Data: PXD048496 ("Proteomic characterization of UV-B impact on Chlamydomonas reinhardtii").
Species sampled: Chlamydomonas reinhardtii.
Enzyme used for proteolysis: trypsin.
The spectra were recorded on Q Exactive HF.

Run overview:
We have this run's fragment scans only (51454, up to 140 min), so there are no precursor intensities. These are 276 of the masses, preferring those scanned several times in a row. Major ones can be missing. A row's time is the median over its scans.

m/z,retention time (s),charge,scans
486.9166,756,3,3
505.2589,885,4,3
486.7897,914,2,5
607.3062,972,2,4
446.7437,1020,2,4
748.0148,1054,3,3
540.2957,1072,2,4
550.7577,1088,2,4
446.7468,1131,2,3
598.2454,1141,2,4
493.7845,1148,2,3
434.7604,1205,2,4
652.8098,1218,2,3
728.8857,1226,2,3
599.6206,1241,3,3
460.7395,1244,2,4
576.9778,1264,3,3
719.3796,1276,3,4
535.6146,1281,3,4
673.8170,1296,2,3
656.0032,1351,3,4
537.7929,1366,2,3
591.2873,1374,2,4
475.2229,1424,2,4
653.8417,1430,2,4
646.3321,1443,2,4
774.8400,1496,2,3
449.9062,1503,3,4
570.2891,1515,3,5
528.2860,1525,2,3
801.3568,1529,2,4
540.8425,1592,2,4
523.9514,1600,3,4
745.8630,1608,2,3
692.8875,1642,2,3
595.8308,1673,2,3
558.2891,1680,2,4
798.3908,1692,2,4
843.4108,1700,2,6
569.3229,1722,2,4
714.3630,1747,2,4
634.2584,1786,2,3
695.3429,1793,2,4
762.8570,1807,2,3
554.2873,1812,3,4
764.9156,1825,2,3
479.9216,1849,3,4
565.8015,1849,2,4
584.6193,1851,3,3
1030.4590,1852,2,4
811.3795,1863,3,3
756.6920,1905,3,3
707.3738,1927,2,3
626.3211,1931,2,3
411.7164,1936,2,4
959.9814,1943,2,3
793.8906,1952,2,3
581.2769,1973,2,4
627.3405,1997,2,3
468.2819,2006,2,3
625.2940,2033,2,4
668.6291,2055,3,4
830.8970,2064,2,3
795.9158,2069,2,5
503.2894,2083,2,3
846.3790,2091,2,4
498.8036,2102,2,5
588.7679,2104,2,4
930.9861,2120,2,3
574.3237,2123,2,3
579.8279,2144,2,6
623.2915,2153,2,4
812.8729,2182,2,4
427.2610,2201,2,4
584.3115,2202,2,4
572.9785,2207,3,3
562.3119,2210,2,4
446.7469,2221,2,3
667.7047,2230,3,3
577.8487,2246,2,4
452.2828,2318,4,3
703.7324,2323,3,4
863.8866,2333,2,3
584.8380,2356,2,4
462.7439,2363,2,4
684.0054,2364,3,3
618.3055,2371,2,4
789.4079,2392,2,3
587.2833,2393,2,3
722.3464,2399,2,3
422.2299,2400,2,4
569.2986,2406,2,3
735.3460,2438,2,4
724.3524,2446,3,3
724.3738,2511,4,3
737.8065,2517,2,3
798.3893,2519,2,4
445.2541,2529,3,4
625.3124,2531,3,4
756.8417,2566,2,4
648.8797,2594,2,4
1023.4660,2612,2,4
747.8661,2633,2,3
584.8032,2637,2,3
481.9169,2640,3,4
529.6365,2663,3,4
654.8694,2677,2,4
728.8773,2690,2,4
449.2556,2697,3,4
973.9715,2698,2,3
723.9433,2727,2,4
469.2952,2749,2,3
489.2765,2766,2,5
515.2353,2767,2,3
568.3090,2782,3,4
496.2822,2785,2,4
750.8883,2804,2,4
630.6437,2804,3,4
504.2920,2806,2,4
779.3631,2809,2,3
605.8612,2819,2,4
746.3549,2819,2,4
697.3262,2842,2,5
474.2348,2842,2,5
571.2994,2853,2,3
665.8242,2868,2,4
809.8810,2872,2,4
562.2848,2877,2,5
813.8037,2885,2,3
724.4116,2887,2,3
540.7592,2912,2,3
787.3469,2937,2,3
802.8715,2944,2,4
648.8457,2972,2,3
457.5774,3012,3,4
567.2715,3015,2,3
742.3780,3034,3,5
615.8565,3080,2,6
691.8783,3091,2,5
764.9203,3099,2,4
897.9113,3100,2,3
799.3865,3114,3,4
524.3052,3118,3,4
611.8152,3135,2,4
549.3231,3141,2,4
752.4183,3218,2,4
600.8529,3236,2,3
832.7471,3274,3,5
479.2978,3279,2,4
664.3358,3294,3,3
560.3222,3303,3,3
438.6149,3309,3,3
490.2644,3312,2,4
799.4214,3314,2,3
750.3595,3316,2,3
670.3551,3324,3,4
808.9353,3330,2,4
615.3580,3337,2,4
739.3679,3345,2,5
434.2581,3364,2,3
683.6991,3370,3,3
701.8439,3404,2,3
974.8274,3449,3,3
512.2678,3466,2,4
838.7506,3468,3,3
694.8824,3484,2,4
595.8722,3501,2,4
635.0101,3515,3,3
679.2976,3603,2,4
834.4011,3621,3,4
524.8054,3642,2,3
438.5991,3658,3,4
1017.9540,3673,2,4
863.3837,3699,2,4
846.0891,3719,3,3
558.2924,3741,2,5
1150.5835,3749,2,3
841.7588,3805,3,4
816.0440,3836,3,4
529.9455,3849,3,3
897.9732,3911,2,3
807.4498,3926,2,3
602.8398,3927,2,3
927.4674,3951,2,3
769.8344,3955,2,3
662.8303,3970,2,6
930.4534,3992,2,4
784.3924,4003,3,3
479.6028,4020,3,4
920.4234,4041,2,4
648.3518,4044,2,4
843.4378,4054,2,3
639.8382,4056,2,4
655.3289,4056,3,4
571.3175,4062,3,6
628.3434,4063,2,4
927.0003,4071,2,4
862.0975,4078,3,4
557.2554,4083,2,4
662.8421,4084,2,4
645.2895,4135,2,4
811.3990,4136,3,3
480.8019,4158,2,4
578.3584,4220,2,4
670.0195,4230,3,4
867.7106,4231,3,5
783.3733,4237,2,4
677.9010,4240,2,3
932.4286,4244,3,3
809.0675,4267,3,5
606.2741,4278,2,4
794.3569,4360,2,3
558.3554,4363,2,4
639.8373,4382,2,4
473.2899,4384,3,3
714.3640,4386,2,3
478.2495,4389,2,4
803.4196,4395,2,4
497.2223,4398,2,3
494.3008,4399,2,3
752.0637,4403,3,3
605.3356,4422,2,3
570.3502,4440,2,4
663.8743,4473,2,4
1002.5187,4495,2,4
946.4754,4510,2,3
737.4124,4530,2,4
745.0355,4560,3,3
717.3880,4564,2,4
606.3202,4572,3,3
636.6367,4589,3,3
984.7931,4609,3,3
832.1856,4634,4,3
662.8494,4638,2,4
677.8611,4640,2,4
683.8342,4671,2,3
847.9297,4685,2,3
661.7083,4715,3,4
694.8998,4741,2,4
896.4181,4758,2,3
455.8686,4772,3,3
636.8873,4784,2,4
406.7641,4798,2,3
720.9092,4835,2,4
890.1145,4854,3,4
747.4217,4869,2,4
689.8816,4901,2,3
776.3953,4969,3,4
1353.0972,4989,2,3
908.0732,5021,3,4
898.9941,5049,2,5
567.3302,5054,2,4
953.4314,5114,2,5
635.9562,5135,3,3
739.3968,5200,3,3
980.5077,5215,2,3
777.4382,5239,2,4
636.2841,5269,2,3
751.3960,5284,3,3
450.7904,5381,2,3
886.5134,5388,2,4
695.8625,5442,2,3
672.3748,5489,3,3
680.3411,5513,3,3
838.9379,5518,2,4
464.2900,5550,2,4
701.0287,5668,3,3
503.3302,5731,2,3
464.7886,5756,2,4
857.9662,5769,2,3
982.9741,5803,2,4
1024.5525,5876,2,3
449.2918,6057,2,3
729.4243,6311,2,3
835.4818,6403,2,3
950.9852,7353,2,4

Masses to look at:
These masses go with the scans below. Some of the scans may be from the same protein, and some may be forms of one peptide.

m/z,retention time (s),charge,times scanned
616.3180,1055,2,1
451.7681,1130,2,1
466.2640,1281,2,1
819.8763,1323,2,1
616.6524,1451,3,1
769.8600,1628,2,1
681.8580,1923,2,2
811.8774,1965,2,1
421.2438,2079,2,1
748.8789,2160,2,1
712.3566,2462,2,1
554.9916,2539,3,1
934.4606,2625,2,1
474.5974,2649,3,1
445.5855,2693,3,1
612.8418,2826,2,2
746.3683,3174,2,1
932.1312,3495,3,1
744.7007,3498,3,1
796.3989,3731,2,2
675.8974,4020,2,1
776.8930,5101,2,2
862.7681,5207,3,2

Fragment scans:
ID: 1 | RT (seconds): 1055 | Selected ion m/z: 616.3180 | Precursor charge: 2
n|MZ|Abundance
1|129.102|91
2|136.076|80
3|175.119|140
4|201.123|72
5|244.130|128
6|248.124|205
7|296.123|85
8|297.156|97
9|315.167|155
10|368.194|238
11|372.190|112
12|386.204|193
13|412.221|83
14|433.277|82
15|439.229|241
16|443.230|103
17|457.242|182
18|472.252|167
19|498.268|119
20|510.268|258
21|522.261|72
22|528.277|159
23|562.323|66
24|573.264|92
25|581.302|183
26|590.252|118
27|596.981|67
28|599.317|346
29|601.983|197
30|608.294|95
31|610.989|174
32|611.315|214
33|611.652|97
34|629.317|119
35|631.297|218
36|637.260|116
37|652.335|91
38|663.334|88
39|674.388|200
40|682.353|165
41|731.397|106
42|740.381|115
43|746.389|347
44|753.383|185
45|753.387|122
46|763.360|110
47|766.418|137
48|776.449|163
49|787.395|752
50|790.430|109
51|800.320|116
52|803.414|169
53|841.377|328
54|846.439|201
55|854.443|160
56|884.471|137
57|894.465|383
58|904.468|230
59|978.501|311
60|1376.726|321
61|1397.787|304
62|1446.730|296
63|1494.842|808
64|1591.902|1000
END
Top candidate: TAAAAAAATAAAATQ (0.99)
Marked peaks: b_8 = 599.317, b_7-H2O = 510.268, b_6-H2O = 439.229, b_5-H2O = 368.194, y_2 = 248.124, y_10 = 846.439, b_5 = 386.204, b_8-H2O = 581.302, b_6 = 457.242, b_9-H2O = 682.353, b_7 = 528.277, b_4 = 315.167, b_3 = 244.130, b_10-H2O = 753.387, y_4-H2O = 372.190, y_5-H2O = 443.230, b_4-H2O = 297.156
Another precursor seems to contribute: RSLDIERPTYTNLNR/3 at m/z 616.66, with y_1 = 175.119, b_4 = 472.252, y_8 = 978.501, y_11 = 1376.726, b_12 = 1446.730

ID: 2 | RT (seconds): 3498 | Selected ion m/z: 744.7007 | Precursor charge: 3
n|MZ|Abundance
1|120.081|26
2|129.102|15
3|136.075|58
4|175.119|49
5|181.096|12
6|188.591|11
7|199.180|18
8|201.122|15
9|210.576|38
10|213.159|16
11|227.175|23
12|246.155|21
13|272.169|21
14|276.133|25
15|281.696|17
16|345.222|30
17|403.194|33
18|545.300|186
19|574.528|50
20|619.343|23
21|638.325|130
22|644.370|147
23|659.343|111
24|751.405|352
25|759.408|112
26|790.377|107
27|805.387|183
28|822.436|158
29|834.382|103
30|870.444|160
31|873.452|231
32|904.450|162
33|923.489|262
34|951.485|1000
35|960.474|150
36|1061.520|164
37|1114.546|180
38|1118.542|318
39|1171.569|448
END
Top candidate: (-17.03)-QAIRDAIAEYGTSNDVAEVAR (0.99)
Marked peaks: b_9 = 951.485, b_11 = 1171.569, b_7 = 751.405, y_11 = 1118.542, a_9 = 923.489, y_8 = 873.452, y_5 = 545.300, b_10 = 1114.546, y_10 = 1061.520, b_8 = 822.436, y_9 = 960.474, y_6 = 644.370, b_6 = 638.325, y_7 = 759.408, immonium Y = 136.075, y_1 = 175.119, y_3 = 345.222, y_2 = 246.155

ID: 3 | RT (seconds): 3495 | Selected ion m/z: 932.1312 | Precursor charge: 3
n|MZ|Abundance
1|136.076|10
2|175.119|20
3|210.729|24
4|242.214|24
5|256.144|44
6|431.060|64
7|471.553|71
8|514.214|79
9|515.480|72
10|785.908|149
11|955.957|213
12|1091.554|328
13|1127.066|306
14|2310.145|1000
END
Top candidate: GGSPWGAGTLAGPDGSRQPSEVELEALR (0.60) / something unlisted (0.40)
Marked peaks: y_23 = 2310.145, y_21++ = 1091.554, y_22++ = 1127.066, y_14++ = 785.908, y_1 = 175.119

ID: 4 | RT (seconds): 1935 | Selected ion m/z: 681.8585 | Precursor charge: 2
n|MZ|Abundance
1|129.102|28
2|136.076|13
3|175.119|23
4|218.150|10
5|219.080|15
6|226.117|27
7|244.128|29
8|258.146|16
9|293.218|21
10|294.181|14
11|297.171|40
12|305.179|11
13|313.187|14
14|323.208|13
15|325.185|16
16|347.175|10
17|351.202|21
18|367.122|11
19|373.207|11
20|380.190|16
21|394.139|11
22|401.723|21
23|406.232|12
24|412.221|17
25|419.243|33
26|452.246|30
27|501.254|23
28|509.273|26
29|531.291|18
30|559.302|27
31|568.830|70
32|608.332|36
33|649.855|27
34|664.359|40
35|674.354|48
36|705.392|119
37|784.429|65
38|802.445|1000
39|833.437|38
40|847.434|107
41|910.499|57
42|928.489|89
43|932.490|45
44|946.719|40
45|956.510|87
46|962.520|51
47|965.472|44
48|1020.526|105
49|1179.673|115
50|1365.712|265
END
Top candidate: GVSVAM(+15.99)PPGVSAFK (0.99)
Marked peaks: y_8 = 802.445, y_7 = 705.392, y_10 = 1020.526, y_8-H2O = 784.429, y_6 = 608.332, y_4 = 452.246, b_3 = 244.128, a_2 = 129.102, b_3-H2O = 226.117, parent-CH4SO++ = 649.855, internal-PPGVSA = 509.273, internal-PPGV = 351.202, y_8++ = 401.723, internal-PGVSA = 412.221, internal-SVA = 258.146, b_4-H2O = 325.185, internal-AM(+15.99) = 219.080, y_2 = 294.181

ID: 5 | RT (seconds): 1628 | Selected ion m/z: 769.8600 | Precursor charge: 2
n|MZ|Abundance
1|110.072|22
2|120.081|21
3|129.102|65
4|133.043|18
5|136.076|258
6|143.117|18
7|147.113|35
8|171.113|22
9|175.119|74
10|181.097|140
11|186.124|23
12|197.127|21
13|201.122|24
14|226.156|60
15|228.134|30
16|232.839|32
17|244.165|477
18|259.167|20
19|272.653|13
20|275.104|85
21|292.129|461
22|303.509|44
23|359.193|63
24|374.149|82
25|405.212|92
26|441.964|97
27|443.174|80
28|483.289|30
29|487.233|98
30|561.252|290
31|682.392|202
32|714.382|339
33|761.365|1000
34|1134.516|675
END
Top candidate: YQLC(+57.02)NVSISDDPK (0.99)
Marked peaks: y_7 = 761.365, y_10 = 1134.516, y_2 = 244.165, b_2 = 292.129, y_5 = 561.252, immonium Y = 136.076, internal-LC(+57.02)NV = 487.233, b_3 = 405.212, b_2-NH3 = 275.104, internal-C(+57.02)NV = 374.149, y_1-H2O = 129.102, y_3 = 359.193, y_2-H2O = 226.156, y_1 = 147.113, internal-SI = 201.122, immonium C(cam) = 133.043

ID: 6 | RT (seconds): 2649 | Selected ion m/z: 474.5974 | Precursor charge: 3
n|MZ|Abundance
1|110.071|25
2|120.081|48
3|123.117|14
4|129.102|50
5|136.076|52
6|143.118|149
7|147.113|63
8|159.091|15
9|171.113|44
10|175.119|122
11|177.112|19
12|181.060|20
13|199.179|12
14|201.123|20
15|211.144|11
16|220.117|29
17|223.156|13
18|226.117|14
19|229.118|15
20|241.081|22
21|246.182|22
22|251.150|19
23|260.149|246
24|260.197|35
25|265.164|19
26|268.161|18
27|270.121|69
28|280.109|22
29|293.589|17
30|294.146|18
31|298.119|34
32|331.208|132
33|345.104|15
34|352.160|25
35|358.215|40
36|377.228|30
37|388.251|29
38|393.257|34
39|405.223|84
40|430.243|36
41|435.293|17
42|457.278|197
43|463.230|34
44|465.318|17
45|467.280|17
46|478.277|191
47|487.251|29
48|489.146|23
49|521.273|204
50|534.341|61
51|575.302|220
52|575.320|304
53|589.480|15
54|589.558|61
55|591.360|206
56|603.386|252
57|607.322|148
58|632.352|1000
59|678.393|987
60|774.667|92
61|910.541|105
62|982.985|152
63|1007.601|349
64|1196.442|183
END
Top candidate: GLDEPGLHPLFVK (0.99)
Marked peaks: y_9 = 1007.601, y_5 = 603.386, a_2 = 143.118, y_8 = 910.541, y_1 = 147.113, y_1-H2O = 129.102, immonium F = 120.081, b_2 = 171.113, y_3 = 393.257, immonium H = 110.071, y_2 = 246.182

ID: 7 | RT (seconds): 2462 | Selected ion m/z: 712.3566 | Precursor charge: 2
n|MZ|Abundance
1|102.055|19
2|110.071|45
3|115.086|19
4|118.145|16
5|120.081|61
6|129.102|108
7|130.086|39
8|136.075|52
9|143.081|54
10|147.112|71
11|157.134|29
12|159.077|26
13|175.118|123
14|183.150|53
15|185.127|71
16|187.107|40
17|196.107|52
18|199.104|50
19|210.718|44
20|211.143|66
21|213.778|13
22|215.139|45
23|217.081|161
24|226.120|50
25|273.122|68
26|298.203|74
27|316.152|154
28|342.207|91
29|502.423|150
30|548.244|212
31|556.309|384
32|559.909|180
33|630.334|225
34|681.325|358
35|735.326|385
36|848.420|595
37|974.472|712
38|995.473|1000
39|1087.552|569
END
Top candidate: SEVLFLETNSER (0.99)
Marked peaks: y_8 = 995.473, y_7 = 848.420, y_6 = 735.326, b_2 = 217.081, b_3 = 316.152, y_1 = 175.118, immonium F = 120.081, immonium E = 102.055

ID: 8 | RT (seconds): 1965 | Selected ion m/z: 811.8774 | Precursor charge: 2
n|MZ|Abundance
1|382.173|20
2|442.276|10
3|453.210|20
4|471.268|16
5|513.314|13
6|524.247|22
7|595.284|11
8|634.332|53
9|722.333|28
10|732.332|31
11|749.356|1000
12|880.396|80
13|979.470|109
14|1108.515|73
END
Top candidate: SAVEQEVMDYGPAAR (0.90)
Marked peaks: y_7 = 749.356, y_9 = 979.470, y_8 = 880.396, y_10 = 1108.515, y_6 = 634.332, y_7-NH3 = 732.332, y_5 = 471.268

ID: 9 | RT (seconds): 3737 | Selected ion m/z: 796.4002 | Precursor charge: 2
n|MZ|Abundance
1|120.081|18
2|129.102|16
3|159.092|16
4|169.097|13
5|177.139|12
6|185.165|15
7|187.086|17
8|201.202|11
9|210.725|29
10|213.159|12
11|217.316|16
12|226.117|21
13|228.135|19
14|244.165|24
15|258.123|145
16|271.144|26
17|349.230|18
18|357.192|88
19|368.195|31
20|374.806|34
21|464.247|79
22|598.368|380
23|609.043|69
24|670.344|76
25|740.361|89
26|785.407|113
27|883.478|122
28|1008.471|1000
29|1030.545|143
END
Top candidate: AWVLNPGDGAFYGPK (0.90)
Marked peaks: y_10 = 1008.471, b_2 = 258.123, b_3 = 357.192, y_4 = 464.247, y_2 = 244.165, internal-LN = 228.135, immonium F = 120.081, immonium W = 159.092, y_1-H2O = 129.102, internal-VL-CO = 185.165, internal-VL = 213.159

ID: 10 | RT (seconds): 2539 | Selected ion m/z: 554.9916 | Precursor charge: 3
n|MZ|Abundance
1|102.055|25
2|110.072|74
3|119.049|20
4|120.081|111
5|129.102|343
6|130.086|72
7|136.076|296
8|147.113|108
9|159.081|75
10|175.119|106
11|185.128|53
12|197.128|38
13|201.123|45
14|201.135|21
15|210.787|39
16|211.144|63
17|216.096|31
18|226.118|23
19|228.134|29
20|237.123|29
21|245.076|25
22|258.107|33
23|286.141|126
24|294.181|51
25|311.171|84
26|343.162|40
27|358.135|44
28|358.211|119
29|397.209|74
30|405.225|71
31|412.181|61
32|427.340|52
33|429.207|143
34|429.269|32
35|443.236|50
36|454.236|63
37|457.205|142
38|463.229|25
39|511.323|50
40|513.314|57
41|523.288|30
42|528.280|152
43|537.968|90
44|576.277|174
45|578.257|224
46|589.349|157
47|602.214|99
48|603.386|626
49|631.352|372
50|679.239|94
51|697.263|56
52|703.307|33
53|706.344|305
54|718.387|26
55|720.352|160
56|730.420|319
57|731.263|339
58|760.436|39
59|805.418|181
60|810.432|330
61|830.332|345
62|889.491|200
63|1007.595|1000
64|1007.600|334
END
Relative to scan 6, this peptide measures about 241.18 Da heavier. Shared peaks include that scan's y_1, y_5 and y_9.
Top candidate: LKGLDEPGLHPLFVK (0.85) / something unlisted (0.15)
Marked peaks: y_5 = 603.386, y_1-H2O = 129.102, y_9 = 1007.600, b_8 = 810.432, internal-GLD = 286.141, internal-PLF = 358.211, immonium F = 120.081, y_1 = 147.113, immonium H = 110.072, b_8-NH3++ = 397.209, y_1-NH3 = 130.086, internal-PGLH = 405.225, y_3++ = 197.128, immonium E = 102.055

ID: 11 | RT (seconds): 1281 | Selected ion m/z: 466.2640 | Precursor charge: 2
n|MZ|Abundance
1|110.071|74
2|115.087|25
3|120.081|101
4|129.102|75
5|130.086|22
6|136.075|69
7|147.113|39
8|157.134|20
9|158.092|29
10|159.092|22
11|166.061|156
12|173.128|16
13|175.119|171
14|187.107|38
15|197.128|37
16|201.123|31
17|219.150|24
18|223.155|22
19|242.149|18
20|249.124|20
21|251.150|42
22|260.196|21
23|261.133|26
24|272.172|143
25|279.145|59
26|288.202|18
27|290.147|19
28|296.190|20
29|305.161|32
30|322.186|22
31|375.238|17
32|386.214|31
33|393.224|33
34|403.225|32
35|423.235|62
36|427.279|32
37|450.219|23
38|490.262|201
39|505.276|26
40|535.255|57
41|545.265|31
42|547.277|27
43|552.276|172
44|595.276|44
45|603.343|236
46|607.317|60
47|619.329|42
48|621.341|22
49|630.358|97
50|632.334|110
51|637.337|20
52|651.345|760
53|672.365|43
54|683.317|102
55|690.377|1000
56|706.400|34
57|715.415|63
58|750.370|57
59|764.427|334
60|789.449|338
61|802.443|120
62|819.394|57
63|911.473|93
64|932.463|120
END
Top candidate: AAVSLSLDR (0.99)
Marked peaks: y_6 = 690.377, y_7 = 789.449, y_5 = 603.343, y_4 = 490.262, y_1 = 175.119, y_6-H2O = 672.365, y_3 = 403.225, y_1-NH3 = 158.092, a_2 = 115.087, y_2 = 290.147, b_3 = 242.149

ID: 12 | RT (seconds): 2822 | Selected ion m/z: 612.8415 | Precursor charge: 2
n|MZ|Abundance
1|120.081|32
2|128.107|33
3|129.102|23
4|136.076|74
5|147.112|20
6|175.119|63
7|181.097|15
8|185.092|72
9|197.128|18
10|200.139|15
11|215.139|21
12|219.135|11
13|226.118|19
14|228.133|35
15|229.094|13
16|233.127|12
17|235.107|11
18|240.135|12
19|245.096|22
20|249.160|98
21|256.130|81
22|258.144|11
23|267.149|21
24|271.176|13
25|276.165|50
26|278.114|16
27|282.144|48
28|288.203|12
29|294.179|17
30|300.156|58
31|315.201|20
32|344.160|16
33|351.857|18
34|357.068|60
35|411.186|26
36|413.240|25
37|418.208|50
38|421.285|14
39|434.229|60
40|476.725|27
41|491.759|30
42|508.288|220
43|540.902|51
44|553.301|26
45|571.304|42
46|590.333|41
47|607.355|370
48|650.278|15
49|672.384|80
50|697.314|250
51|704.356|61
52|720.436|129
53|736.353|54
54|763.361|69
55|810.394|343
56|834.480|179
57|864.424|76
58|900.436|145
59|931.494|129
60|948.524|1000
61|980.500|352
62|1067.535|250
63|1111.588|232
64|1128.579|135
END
Top candidate: IYNNLVGYIR (0.99)
Marked peaks: y_8 = 948.524, y_5 = 607.355, y_9 = 1111.588, y_4 = 508.288, y_7 = 834.480, y_8-NH3 = 931.494, y_6 = 720.436, a_2 = 249.160, immonium Y = 136.076, y_1 = 175.119, y_5-NH3 = 590.333, internal-NL = 228.133, internal-YN = 278.114, internal-NL-CO = 200.139, y_2-NH3 = 271.176, internal-NN = 229.094, y_2 = 288.203

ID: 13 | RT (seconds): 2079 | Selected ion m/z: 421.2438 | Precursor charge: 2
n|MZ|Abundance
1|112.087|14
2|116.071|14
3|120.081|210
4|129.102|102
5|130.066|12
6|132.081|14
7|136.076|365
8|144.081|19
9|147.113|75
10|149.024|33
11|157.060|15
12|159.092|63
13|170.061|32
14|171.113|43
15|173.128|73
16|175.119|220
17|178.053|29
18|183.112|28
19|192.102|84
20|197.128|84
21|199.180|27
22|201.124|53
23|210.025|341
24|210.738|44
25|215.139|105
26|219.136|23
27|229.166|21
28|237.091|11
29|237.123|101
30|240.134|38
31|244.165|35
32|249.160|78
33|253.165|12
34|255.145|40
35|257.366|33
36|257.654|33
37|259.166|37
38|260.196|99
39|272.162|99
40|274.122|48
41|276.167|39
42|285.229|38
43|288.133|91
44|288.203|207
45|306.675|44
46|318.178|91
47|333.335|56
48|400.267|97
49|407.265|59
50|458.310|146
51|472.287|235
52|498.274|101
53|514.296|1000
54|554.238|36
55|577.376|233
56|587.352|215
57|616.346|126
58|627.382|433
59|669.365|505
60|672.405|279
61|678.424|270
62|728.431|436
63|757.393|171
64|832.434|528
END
Top candidate: YTGLFLK (0.80) / something unlisted (0.20)
Marked peaks: immonium Y = 136.076, y_6 = 678.424, y_5 = 577.376, immonium F = 120.081, y_1-H2O = 129.102, a_2 = 237.123, y_2 = 260.196, y_1 = 147.113, y_3 = 407.265

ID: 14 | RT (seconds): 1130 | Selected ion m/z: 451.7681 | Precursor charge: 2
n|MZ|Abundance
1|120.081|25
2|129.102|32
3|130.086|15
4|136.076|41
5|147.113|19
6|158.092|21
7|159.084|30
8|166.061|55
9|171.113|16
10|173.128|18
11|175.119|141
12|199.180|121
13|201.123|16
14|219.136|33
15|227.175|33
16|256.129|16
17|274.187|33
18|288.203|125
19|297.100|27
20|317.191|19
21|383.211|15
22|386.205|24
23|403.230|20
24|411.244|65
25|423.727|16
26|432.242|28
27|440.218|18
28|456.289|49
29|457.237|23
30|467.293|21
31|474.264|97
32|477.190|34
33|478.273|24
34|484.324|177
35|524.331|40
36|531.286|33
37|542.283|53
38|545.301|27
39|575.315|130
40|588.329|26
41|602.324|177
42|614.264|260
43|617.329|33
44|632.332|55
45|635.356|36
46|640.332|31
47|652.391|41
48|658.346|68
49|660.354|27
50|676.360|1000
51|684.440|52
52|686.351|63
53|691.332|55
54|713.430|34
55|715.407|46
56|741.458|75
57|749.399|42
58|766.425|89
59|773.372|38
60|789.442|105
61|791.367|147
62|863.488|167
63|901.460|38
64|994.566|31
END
Top candidate: LITTALDR (0.98)
Marked peaks: y_6 = 676.360, y_1 = 175.119, y_5 = 575.315, a_2 = 199.180, y_7 = 789.442, y_4 = 474.264, y_6-H2O = 658.346, b_2 = 227.175, y_3-NH3 = 386.205, y_4-NH3 = 457.237, y_1-NH3 = 158.092, y_3 = 403.230

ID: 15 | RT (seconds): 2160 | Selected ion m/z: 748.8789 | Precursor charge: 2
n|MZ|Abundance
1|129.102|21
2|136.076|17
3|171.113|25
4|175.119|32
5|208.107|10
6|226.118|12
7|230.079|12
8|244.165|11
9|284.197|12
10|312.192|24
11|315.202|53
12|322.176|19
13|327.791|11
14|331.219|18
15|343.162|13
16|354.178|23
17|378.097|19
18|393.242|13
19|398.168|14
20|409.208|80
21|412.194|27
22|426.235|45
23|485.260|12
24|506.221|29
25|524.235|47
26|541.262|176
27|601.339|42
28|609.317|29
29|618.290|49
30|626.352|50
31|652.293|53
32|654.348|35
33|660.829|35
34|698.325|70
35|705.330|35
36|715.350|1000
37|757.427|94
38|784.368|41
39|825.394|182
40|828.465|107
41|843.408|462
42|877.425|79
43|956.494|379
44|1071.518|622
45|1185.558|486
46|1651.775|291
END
Top candidate: no reliable match

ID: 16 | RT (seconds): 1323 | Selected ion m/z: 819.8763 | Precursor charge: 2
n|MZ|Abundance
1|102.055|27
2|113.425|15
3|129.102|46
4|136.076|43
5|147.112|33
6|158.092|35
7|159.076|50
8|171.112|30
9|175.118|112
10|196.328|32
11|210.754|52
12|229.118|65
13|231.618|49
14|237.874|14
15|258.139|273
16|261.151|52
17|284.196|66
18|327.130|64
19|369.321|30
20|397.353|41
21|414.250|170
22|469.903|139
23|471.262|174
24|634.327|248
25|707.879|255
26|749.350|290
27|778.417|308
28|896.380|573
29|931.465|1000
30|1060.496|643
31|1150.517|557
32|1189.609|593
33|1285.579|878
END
Relative to scan 8, the neutral mass is about 16.00 Da heavier. The peaks in common include that scan's y_5, y_6 and y_7. Moved by the same mass: that scan's y_8 to 896.380.
Top candidate: SAVEQEVM(+15.99)DYGPAAR (0.99)
Marked peaks: y_10-CH4SO = 1060.496, y_8 = 896.380, y_7 = 749.350, b_3 = 258.139, y_6 = 634.327, y_5 = 471.262, y_4 = 414.250, y_1 = 175.118, b_2 = 159.076, immonium Y = 136.076, y_1-NH3 = 158.092, immonium E = 102.055

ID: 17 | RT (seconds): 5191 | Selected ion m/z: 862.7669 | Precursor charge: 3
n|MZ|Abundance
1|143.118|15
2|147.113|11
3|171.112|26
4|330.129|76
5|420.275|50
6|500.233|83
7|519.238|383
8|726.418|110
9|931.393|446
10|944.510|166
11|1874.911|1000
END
Top candidate: AVVDDVLPPAILSHIDPEADPSC(+57.02)R (0.60) / something unlisted (0.40)
Marked peaks: y_17 = 1874.911, y_8 = 931.393, y_4 = 519.238, b_5 = 500.233, internal-VDD = 330.129, b_2 = 171.112, a_2 = 143.118

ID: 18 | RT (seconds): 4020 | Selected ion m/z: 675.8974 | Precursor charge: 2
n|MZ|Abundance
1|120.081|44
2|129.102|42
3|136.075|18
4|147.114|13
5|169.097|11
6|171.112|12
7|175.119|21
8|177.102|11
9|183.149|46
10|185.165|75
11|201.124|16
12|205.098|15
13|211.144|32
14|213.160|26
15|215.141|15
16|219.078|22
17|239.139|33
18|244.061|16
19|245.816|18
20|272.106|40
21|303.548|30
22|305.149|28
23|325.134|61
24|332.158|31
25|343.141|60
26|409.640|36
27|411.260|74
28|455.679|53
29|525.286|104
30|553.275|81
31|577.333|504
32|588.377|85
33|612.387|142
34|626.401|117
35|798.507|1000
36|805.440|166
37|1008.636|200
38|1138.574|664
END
Top candidate: C(+39.99)KAPLPISLLQK (0.40) / something unlisted (0.60)
Marked peaks: y_7 = 798.507, y_9 = 1008.636, a_5 = 525.286, y_5 = 588.377, b_5 = 553.275, internal-LPIS = 411.260, b_3-H2O = 325.134, b_3 = 343.141, y_1-H2O = 129.102, b_2 = 272.106, y_1 = 147.114

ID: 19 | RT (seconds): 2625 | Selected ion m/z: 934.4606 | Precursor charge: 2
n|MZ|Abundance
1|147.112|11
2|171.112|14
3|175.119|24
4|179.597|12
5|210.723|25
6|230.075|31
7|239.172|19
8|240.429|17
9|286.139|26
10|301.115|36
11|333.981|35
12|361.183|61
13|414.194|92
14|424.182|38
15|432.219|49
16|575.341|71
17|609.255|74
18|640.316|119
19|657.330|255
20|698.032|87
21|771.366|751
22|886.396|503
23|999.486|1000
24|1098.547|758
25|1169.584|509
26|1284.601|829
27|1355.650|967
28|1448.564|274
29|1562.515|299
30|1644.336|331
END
Top candidate: VADNLADAVLDNPQAGER (0.99)
Marked peaks: y_9 = 999.486, y_13 = 1355.650, y_12 = 1284.601, y_10 = 1098.547, y_7 = 771.366, y_11 = 1169.584, y_8 = 886.396, y_6 = 657.330, internal-ADNL = 414.194, y_3 = 361.183, y_4 = 432.219, internal-ADN = 301.115, internal-DN = 230.075, b_3 = 286.139, y_1 = 175.119, b_2 = 171.112

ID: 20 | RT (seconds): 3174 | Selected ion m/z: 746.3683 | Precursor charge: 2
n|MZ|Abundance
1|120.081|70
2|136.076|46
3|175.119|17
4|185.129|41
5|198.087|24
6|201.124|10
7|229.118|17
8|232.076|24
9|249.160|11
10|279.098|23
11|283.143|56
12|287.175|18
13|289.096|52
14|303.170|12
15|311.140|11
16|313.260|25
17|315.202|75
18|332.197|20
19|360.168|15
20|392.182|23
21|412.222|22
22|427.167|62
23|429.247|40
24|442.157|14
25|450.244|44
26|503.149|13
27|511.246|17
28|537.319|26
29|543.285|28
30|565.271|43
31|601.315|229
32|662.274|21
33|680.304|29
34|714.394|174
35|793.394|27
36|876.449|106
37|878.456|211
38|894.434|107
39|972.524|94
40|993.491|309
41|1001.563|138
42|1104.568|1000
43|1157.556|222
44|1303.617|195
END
Top candidate: AC(+57.02)GVPLTLDDFQR (0.99)
Marked peaks: y_9 = 1104.568, y_7 = 894.434, immonium F = 120.081, b_3 = 289.096, y_3 = 450.244, y_4 = 565.271, y_5 = 680.304, y_6 = 793.394, b_2 = 232.076, y_1 = 175.119

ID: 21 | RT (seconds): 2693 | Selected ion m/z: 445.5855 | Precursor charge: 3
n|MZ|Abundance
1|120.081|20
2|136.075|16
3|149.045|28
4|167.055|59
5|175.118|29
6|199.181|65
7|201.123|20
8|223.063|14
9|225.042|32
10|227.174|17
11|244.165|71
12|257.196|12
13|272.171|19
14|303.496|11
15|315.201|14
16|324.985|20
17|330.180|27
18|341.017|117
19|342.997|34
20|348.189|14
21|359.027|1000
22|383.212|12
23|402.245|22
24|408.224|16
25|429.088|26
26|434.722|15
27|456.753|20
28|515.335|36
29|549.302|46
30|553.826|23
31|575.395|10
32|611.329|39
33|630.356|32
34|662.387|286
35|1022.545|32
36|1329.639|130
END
Top candidate: IDITVYDALRR (0.90)
Marked peaks: y_10++ = 611.329, y_4 = 515.335, y_5 = 630.356, y_1 = 175.118, y_9++ = 553.826, a_2 = 201.123, immonium Y = 136.075

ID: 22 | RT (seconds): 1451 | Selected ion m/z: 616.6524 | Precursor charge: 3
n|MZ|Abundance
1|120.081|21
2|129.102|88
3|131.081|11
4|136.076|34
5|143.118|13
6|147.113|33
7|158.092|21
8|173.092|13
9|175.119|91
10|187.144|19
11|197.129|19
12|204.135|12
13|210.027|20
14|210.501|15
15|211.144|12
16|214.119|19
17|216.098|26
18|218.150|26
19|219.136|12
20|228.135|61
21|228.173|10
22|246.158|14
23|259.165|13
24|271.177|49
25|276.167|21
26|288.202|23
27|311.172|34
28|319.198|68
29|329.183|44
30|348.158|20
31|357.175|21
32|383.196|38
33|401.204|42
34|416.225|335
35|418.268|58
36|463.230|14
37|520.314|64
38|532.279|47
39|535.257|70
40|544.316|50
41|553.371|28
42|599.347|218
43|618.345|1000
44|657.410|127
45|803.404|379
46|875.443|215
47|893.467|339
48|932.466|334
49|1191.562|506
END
Top candidate: VSDRTPFIC(+57.02)DLKPSGR (0.90)
Marked peaks: b_10 = 1191.562, b_7 = 803.404, y_4 = 416.225, y_8 = 932.466, y_6 = 657.410, y_1 = 175.119, y_5 = 544.316, immonium F = 120.081, y_1-NH3 = 158.092

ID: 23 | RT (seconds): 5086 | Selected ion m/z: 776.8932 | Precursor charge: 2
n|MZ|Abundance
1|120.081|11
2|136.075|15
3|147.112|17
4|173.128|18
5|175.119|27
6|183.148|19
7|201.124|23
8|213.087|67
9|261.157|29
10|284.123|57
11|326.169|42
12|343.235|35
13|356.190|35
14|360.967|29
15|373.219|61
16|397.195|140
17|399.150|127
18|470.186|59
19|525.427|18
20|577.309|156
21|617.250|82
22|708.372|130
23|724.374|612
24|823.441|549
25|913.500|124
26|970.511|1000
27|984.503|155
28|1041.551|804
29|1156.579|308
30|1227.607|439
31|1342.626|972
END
Top candidate: LPDADAFVFGFPTR (0.99)
Marked peaks: y_8 = 970.511, y_12 = 1342.626, y_9 = 1041.551, y_6 = 724.374, y_7 = 823.441, y_11 = 1227.607, y_10 = 1156.579, y_5 = 577.309, internal-PDAD = 399.150, internal-PDADAF = 617.250, internal-PD = 213.087, y_3 = 373.219, internal-PDADA = 470.186, internal-PDA = 284.123, b_3 = 326.169, y_3-NH3 = 356.190, y_1 = 175.119, a_2 = 183.148, immonium F = 120.081

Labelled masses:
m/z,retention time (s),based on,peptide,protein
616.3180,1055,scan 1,TAAAAAAATAAAATQ,Glutathione S-transferase (A0A2K3CWI8)
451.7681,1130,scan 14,LITTALDR,MI domain-containing protein (A0A2K3DG12)
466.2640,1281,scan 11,AAVSLSLDR,MI domain-containing protein (A0A2K3DG12)
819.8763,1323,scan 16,SAVEQEVM(+15.99)DYGPAAR,MI domain-containing protein (A0A2K3DG12)
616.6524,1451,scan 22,VSDRTPFIC(+57.02)DLKPSGR,dihydroxy-acid dehydratase (A8IX80)
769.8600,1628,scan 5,YQLC(+57.02)NVSISDDPK,Uncharacterized protein (A8JH69)
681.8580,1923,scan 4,GVSVAM(+15.99)PPGVSAFK,MI domain-containing protein (A0A2K3DG12)
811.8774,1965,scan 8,SAVEQEVMDYGPAAR,MI domain-containing protein (A0A2K3DG12)
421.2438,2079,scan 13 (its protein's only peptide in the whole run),YTGLFLK (uncertain),"AI-2E family transporter (A0A2K3DS76), if the peptide is right (rests on one peptide)"
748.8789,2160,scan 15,no label,-
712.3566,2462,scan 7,SEVLFLETNSER,Uncharacterized protein (A8JH69)
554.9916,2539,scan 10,LKGLDEPGLHPLFVK,MI domain-containing protein (A0A2K3DG12)
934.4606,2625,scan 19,VADNLADAVLDNPQAGER,MI domain-containing protein (A0A2K3DG12)
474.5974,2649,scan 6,GLDEPGLHPLFVK,MI domain-containing protein (A0A2K3DG12)
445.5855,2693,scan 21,IDITVYDALRR,threonine--tRNA ligase (A0A2K3DNH7)
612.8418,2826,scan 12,IYNNLVGYIR,threonine--tRNA ligase (A0A2K3DNH7)
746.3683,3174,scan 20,AC(+57.02)GVPLTLDDFQR,dihydroxy-acid dehydratase (A8IX80)
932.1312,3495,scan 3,GGSPWGAGTLAGPDGSRQPSEVELEALR (uncertain),"NAD(P)H dehydrogenase (quinone) (A8I0H0), if the peptide is right"
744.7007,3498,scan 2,(-17.03)-QAIRDAIAEYGTSNDVAEVAR,MI domain-containing protein (A0A2K3DG12)
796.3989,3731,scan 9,AWVLNPGDGAFYGPK,threonine--tRNA ligase (A0A2K3DNH7)
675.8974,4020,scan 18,C(+39.99)KAPLPISLLQK (only a guess),"Uncharacterized protein (A8JH69), if the peptide is right"
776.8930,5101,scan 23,LPDADAFVFGFPTR,NAD(P)H dehydrogenase (quinone) (A8I0H0)
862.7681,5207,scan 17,AVVDDVLPPAILSHIDPEADPSC(+57.02)R (uncertain),"MI domain-containing protein (A0A2K3DG12), if the peptide is right"

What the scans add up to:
- Scans 2, 4, 6, 8, 10, 11, 14, 16 and 19: 8 peptides of MI domain-containing protein (CHLRE_09g415800v5, A0A2K3DG12). These scans cover residues 162-169, 364-381, 449-462, 485-508, 625-645 and 727-741 of its 760 residues. Scan 17 may belong here too.
- Scans 5 and 7: 2 peptides of Uncharacterized protein (CHLRE_03g182600v5, A8JH69). These scans cover residues 212-236 of its 311 residues. Scan 18 may belong here too.
- Scans 9, 12 and 21: 3 peptides of threonine--tRNA ligase (CHLRE_06g273300v5, A0A2K3DNH7). These scans cover residues 315-324 and 492-517 of its 700 residues.
- Scans 20 and 22: 2 peptides of dihydroxy-acid dehydratase (CHLRE_03g206600v5, A8IX80). These scans cover residues 330-358 of its 604 residues.